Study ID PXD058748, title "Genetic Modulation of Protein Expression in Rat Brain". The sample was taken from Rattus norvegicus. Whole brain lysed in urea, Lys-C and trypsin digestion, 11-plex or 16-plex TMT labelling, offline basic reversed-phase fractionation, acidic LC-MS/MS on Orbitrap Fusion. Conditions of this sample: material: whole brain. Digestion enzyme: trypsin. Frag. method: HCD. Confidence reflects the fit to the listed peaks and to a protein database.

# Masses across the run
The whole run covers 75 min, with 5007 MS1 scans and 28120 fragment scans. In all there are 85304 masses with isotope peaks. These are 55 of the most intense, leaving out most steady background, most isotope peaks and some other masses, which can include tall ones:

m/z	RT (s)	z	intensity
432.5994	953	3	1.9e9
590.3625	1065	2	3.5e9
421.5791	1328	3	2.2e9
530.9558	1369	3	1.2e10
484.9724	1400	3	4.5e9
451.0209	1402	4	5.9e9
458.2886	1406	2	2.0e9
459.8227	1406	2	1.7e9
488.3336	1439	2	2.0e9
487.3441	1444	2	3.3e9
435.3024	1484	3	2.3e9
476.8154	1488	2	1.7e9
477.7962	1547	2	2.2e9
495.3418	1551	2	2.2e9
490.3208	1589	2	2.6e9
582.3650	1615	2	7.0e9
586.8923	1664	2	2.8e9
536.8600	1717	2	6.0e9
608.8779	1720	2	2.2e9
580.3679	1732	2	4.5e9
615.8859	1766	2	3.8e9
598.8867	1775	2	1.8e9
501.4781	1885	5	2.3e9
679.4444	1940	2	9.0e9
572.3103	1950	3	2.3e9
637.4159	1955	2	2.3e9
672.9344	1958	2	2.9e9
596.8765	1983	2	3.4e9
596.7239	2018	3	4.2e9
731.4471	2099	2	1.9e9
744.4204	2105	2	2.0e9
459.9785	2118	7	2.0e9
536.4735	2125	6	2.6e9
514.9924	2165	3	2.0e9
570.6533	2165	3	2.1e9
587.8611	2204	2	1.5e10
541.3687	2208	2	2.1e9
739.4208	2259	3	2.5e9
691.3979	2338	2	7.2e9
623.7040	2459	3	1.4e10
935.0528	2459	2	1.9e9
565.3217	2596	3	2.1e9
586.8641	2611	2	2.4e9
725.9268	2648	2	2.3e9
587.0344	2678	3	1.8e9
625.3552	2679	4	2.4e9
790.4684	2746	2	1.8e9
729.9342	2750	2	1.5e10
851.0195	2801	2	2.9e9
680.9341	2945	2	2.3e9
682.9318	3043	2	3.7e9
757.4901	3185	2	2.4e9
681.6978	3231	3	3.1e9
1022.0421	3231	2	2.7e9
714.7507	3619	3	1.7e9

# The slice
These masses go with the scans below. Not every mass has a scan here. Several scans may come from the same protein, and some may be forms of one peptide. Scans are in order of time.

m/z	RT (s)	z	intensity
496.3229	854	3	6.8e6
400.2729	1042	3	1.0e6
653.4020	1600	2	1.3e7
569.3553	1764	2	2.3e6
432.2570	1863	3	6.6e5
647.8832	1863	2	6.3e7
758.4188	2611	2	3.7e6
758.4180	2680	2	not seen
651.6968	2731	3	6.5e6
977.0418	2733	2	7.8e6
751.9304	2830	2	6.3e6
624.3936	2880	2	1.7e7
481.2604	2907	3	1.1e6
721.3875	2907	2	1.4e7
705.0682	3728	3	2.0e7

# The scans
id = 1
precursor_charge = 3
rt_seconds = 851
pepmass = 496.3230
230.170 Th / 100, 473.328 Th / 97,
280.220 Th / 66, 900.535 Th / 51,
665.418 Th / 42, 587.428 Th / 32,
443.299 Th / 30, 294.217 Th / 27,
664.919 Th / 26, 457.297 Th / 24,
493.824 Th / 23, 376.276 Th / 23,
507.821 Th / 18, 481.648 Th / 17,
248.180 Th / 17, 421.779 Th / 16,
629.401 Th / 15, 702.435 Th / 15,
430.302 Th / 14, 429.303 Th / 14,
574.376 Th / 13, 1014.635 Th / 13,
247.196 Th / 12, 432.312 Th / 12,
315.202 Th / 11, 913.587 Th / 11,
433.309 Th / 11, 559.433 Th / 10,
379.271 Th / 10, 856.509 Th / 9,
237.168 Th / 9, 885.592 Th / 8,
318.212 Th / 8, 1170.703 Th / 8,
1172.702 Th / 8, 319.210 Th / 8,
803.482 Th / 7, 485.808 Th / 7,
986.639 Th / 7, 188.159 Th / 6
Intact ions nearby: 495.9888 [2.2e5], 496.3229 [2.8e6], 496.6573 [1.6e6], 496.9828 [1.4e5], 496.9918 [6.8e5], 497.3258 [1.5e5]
Labelled peaks: {"230.17": "whole tag", "237.17": "y2++", "294.22": "b1++", "376.28": "y1+", "421.78": "b4++", "457.30": "b5++", "473.33": "y2+", "507.82": "b6++", "559.43": "a1+", "574.38": "y3+", "587.43": "b1+", "702.44": "y5+", "803.48": "y6+", "885.59": "a5+", "900.54": "y7+", "913.59": "b5+", "986.64": "a6+", "1014.64": "b6+"}
Top hit: (+229.16)-K(+229.16)PTGATPK(+229.16)
ID confidence: very strong, 99%
Protein: Histone H1.5 (H1-5, D3ZBN0)

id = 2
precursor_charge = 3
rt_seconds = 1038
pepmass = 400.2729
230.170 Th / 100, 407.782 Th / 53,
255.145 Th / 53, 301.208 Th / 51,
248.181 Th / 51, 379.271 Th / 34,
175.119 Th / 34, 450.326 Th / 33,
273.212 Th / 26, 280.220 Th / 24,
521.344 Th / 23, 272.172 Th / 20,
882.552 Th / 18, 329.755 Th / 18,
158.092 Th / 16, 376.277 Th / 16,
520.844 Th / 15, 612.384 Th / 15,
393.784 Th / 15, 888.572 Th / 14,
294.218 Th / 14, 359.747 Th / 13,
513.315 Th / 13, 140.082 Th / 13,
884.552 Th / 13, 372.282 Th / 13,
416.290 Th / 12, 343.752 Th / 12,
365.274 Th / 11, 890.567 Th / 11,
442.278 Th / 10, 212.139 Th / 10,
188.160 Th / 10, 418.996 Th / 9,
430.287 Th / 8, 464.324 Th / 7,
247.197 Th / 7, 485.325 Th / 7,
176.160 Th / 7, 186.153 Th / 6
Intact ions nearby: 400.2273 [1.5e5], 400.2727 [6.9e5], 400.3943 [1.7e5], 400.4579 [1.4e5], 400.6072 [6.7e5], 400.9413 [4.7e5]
Labelled peaks: {"158.09": "y1-NH3+", "175.12": "y1+", "230.17": "whole tag", "255.15": "y2-NH3+", "272.17": "y2+", "294.22": "b1++", "343.75": "b2++", "379.27": "b3++", "407.78": "b4++", "442.28": "y4+", "464.32": "b5++", "513.32": "y5+", "612.38": "y6+"}
Top hit: (+229.16)-K(+229.16)VAGLPR
ID confidence: very strong, 99%
Protein: Mevalonate kinase (Mvk, P17256)

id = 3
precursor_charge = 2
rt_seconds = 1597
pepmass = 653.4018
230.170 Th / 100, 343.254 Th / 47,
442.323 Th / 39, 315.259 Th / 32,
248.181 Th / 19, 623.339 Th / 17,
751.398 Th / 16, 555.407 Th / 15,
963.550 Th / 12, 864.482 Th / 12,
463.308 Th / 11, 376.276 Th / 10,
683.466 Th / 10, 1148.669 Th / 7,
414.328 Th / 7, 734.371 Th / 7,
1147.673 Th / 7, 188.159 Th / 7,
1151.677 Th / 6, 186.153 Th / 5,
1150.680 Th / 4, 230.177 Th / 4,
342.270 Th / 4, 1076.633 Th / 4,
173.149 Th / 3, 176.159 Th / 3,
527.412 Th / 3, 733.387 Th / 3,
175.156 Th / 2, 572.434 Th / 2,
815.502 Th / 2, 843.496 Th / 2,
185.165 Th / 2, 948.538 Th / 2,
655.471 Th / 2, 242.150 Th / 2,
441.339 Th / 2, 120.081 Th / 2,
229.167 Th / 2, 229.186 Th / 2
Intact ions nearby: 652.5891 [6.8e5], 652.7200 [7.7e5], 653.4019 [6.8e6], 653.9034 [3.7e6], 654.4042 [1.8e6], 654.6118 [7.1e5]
Labelled peaks: {"230.17": "whole tag", "242.15": "IQ internal", "315.26": "a1+", "343.25": "b1+", "376.28": "y1+", "414.33": "a2+", "442.32": "b2+", "463.31": "y2+", "527.41": "a3+", "555.41": "b3+", "623.34": "y3+", "655.47": "a4+", "683.47": "b4+", "733.39": "y4-H2O+", "734.37": "y4-NH3+", "751.40": "y4+", "815.50": "a5+", "843.50": "b5+", "864.48": "y5+", "963.55": "y6+"}
Top hit: (+229.16)-IVIQC(+57.02)SK(+229.16)
ID confidence: very strong, 99%
Protein: VPS35 endosomal protein-sorting factor-like (Vps35l, Q5XI83)

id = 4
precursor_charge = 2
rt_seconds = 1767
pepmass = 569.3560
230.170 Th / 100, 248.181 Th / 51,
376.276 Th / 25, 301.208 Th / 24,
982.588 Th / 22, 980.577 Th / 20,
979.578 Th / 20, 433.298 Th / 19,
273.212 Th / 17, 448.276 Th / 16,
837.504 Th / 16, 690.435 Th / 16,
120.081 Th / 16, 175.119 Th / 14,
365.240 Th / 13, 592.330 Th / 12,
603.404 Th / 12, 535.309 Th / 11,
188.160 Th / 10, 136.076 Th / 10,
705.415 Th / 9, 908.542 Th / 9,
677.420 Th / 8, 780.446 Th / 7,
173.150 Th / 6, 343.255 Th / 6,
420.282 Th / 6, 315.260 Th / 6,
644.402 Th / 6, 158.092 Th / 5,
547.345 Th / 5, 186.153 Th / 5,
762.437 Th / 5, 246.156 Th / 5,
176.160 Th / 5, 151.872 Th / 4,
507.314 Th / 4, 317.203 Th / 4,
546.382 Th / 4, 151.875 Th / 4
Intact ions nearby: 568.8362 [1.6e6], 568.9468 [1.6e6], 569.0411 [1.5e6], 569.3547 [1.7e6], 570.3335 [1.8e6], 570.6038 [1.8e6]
Labelled peaks: {"120.08": "immonium F", "230.17": "whole tag", "273.21": "a1+", "301.21": "b1+", "376.28": "y1+", "420.28": "a2+", "433.30": "y2+", "448.28": "b2+", "507.31": "a3+", "535.31": "b3+", "546.38": "y3+", "592.33": "b4+", "603.40": "y4+", "677.42": "a5+", "690.44": "y5+", "705.42": "b5+", "762.44": "b6+", "837.50": "y6+"}
Top hit: (+229.16)-AFSGLGK(+229.16)
ID confidence: very strong, 99%
Protein: Chondroadherin-like protein (Chadl, F1LVK3)

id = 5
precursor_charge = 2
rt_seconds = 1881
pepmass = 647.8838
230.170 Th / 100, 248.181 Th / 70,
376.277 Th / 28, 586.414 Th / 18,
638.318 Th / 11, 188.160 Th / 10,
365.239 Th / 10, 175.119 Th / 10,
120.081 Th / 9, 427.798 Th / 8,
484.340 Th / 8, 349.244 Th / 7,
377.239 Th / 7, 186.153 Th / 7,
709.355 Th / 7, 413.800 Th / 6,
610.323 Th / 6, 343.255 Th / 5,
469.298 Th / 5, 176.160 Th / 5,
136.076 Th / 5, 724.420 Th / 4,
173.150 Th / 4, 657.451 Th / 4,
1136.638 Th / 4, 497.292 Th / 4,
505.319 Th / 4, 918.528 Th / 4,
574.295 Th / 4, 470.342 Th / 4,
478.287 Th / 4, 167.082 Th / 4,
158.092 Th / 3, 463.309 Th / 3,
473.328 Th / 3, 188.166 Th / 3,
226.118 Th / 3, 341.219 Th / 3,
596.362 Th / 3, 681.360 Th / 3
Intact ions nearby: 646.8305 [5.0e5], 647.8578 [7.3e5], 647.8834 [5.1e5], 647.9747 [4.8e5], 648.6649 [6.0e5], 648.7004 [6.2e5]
Labelled peaks: {"120.08": "immonium F", "230.17": "whole tag", "349.24": "a1+", "376.28": "y1+", "377.24": "b1+", "478.29": "b2+", "586.41": "y3+", "610.32": "a3+", "638.32": "b3+", "657.45": "y4+", "681.36": "a4+", "709.36": "b4+", "918.53": "y6+"}
Top hit: (+229.16)-FTC(+57.02)APLK(+229.16)
ID confidence: very strong, 98%
Protein: Metaxin (LOC295241, A6J6C9)

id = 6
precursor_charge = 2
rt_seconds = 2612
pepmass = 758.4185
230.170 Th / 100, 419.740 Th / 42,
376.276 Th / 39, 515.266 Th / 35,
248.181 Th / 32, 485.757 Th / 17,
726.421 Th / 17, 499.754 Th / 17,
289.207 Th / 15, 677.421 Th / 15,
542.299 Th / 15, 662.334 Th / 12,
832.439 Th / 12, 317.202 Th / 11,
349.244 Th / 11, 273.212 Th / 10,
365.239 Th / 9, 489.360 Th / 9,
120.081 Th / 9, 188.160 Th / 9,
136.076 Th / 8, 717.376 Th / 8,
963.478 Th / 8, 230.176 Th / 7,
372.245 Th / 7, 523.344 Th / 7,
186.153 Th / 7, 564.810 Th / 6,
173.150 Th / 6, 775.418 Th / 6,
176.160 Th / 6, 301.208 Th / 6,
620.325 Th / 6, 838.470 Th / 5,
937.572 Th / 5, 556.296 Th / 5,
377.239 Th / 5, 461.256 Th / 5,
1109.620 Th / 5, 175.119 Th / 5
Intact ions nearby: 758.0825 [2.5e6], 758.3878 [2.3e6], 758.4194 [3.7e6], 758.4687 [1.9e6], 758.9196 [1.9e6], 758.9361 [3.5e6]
Labelled peaks: {"120.08": "immonium F", "230.17": "whole tag", "289.21": "a1+", "317.20": "b1+", "376.28": "y1+", "489.36": "y2+", "515.27": "b3-CH4SO+", "662.33": "b4-CH4SO+", "677.42": "y4+", "726.42": "p-CH4SO++", "775.42": "b5-CH4SO+", "832.44": "b6-CH4SO+", "937.57": "y6+", "963.48": "b7-CH4SO+"}
Top hit: (+229.16)-SM(+15.99)DFIGMIK(+229.16)
ID confidence: very strong, 99%
Protein: VPS35 endosomal protein-sorting factor-like (Vps35l, Q5XI83)

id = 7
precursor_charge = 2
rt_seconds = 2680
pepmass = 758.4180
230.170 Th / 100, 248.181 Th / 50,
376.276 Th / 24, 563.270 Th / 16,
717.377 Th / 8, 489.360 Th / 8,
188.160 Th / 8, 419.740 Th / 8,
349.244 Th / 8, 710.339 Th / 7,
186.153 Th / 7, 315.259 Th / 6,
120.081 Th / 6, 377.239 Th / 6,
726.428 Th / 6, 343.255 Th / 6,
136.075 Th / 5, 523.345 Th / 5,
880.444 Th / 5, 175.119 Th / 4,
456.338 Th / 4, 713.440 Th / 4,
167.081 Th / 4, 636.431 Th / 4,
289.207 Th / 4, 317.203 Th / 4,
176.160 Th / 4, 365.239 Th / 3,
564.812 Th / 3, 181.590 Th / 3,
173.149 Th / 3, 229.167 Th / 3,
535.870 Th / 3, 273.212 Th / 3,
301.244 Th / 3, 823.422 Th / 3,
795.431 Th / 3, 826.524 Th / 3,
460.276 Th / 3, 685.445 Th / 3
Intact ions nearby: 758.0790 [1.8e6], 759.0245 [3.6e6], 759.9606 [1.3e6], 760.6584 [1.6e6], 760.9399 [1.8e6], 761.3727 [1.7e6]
The same precursor as scan 6. A modification may sit on another residue here, which would move the fragments between the two sites. Shared peaks include scan 6's b1+, y1+ and y2+.
Labelled peaks: {"120.08": "immonium F", "230.17": "whole tag", "289.21": "a1+", "317.20": "b1+", "376.28": "y1+", "489.36": "y2+", "563.27": "b3+", "710.34": "b4+", "795.43": "a5+", "823.42": "b5+", "880.44": "b6+"}
Top hit: (+229.16)-SMDFIGM(+15.99)IK(+229.16)
ID confidence: very strong, 99%
Protein: VPS35 endosomal protein-sorting factor-like (Vps35l, Q5XI83)

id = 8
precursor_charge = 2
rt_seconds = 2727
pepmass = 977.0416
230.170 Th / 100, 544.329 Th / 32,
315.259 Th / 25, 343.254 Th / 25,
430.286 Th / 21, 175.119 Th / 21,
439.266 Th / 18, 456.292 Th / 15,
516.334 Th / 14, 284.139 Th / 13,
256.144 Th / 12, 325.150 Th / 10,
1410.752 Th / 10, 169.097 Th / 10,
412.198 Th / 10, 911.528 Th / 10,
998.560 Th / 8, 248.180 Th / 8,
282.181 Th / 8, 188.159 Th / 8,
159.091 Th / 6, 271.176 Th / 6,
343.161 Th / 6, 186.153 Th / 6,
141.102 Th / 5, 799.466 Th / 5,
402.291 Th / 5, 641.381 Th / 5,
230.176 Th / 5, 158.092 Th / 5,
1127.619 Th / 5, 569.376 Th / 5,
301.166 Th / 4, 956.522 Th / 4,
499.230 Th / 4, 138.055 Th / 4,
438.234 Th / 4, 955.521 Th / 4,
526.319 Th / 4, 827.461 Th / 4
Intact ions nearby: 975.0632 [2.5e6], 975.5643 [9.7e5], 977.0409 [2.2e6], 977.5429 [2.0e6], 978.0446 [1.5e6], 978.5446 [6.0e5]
Labelled peaks: {"141.10": "PA-CO internal", "158.09": "y1-NH3+", "159.09": "immonium W", "169.10": "PA internal", "175.12": "y1+", "230.17": "whole tag", "256.14": "PW-CO internal", "271.18": "y2-NH3+", "282.18": "LPA internal", "284.14": "PW internal", "315.26": "a1+", "343.16": "PSGT internal", "343.25": "b1+", "402.29": "a2+", "412.20": "PWQ internal", "430.29": "b2+", "439.27": "y4-NH3+", "456.29": "y4+", "499.23": "PWQS internal", "516.33": "a3+", "526.32": "b3-H2O+", "544.33": "b3+", "569.38": "y5+", "641.38": "b4+", "799.47": "a5+", "827.46": "b5+", "911.53": "y9+", "955.52": "b6+", "956.52": "b6+ 13C", "998.56": "y10+"}
Top hit: (+229.16)-ISNPWQSPSGTLPALR
ID confidence: very strong, 99%
Protein: Metaxin (LOC295241, A6J6C9)

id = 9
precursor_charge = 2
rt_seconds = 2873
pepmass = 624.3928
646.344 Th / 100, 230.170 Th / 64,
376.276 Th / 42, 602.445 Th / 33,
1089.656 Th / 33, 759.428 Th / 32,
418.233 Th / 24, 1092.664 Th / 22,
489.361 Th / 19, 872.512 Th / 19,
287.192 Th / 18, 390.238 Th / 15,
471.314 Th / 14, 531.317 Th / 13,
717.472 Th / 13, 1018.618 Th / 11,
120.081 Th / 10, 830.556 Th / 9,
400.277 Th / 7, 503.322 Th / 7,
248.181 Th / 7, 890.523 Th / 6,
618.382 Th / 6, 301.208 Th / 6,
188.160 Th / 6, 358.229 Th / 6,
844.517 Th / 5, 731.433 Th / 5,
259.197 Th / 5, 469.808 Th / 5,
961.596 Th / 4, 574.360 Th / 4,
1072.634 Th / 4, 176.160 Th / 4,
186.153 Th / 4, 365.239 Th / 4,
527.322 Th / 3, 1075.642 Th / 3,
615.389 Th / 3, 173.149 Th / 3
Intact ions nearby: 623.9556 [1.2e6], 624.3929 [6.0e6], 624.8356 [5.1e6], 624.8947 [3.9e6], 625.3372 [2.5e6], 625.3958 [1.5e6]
Labelled peaks: {"230.17": "whole tag", "259.20": "a1+", "287.19": "b1+", "376.28": "y1+", "390.24": "a2+", "418.23": "b2+", "489.36": "y2+", "503.32": "a3+", "531.32": "b3+", "602.45": "y3+", "615.39": "p-H2O++", "646.34": "b4+", "717.47": "y4+", "731.43": "a5+", "759.43": "b5+", "830.56": "y5+", "844.52": "a6+", "872.51": "b6+", "961.60": "y6+"}
Top hit: (+229.16)-GMLDLLK(+229.16)
ID confidence: strong, 95%
Protein: MAP kinase-activating death domain protein (Madd, O08873)

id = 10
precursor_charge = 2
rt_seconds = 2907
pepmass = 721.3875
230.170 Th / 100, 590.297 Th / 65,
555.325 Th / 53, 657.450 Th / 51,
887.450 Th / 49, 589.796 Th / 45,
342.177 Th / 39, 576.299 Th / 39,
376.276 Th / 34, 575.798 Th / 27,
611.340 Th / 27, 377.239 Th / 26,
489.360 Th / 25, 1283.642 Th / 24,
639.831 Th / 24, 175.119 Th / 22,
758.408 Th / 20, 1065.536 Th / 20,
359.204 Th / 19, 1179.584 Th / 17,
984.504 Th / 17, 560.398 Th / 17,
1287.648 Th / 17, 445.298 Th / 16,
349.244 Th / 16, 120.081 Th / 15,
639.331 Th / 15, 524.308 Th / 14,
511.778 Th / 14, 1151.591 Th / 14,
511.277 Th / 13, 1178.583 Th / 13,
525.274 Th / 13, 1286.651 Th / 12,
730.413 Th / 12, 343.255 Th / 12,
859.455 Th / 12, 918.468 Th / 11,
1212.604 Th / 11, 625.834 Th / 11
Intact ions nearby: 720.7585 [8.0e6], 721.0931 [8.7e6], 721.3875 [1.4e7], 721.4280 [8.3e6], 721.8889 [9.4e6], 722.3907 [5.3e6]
Labelled peaks: {"120.08": "immonium F", "175.12": "y1+", "230.17": "whole tag", "342.18": "y3-NH3+", "349.24": "a1+", "359.20": "y3+", "377.24": "b1+", "524.31": "b2+", "555.33": "y5+", "611.34": "b3+", "730.41": "a4+", "758.41": "b4+", "859.46": "a5+", "887.45": "b5+", "918.47": "y8+", "984.50": "b6+", "1065.54": "y9+"}
Top hit: (+229.16)-FFSFEPVPSR
ID confidence: very strong, 99%
Protein: Glycerophosphodiester phosphodiesterase 1 (Gde1, Q9JL55)

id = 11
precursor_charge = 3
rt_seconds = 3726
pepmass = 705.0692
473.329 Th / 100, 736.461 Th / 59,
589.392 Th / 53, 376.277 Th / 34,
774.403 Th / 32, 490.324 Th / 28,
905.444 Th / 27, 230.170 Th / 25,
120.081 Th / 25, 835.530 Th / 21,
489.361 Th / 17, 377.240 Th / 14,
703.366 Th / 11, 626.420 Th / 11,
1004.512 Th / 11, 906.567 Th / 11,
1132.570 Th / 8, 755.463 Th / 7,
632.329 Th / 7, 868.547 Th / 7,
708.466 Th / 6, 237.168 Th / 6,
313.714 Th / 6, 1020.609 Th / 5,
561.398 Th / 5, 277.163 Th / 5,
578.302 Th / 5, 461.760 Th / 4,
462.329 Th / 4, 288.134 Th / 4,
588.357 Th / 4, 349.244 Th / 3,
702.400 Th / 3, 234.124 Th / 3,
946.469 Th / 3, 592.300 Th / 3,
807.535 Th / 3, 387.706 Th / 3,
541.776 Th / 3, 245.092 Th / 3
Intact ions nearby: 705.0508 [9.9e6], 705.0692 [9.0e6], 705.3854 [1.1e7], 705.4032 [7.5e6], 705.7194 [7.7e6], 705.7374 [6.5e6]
Labelled peaks: {"230.17": "whole tag", "313.71": "y3++", "376.28": "y1+", "489.36": "y2+", "626.42": "y3+", "632.33": "b3+", "703.37": "b4+", "755.46": "y4+", "774.40": "b5+", "868.55": "y5+", "905.44": "b6+", "1004.51": "b7+", "1132.57": "b8+"}
Top hit: (+229.16)-LC(+57.02)EAAMVQILEHLK(+229.16)
ID confidence: very strong, 99%
Protein: VPS35 endosomal protein-sorting factor-like (Vps35l, Q5XI83)
Another precursor seems to contribute: (+229.16)-FLVFVANFDENDPK(+229.16)/3 at m/z 705.05, with y2+ 473.33, b2+ 490.32, y3+ 588.36, b3+ 589.39, y4+ 702.40, b4+ 736.46, b5+ 835.53, b6+ 906.57, y6+ 946.47, b7+ 1020.61

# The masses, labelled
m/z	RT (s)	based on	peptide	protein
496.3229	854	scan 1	(+229.16)-K(+229.16)PTGATPK(+229.16)	H1-5
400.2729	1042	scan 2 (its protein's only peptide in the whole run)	(+229.16)-K(+229.16)VAGLPR	Mvk (rests on one peptide)
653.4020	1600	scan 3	(+229.16)-IVIQC(+57.02)SK(+229.16)	Vps35l
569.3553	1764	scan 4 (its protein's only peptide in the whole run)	(+229.16)-AFSGLGK(+229.16)	Chadl (rests on one peptide)
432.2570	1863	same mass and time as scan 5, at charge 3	(+229.16)-FTC(+57.02)APLK(+229.16)	Metaxin (A6J6C9)
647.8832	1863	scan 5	(+229.16)-FTC(+57.02)APLK(+229.16)	Metaxin (A6J6C9)
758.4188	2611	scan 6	(+229.16)-SM(+15.99)DFIGMIK(+229.16)	Vps35l
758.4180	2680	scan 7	(+229.16)-SMDFIGM(+15.99)IK(+229.16)	Vps35l
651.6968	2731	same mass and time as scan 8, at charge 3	(+229.16)-ISNPWQSPSGTLPALR	Metaxin (A6J6C9)
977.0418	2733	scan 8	(+229.16)-ISNPWQSPSGTLPALR	Metaxin (A6J6C9)
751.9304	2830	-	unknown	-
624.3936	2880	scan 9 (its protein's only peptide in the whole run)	(+229.16)-GMLDLLK(+229.16)	Madd (rests on one peptide)
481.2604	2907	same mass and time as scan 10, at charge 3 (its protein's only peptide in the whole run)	(+229.16)-FFSFEPVPSR	Gde1 (rests on one peptide)
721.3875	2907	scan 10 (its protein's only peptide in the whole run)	(+229.16)-FFSFEPVPSR	Gde1 (rests on one peptide)
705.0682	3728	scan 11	(+229.16)-LC(+57.02)EAAMVQILEHLK(+229.16)	Vps35l

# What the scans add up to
- Scans 3, 6, 7 and 11: 3 peptides of VPS35 endosomal protein-sorting factor-like (Vps35l, Q5XI83). These scans cover residues 210-216, 444-452 and 836-849 of its 936 residues.
- Scans 5 and 8: 2 peptides of Metaxin (LOC295241, A6J6C9). These scans cover residues 35-41 and 45-60 of its 321 residues.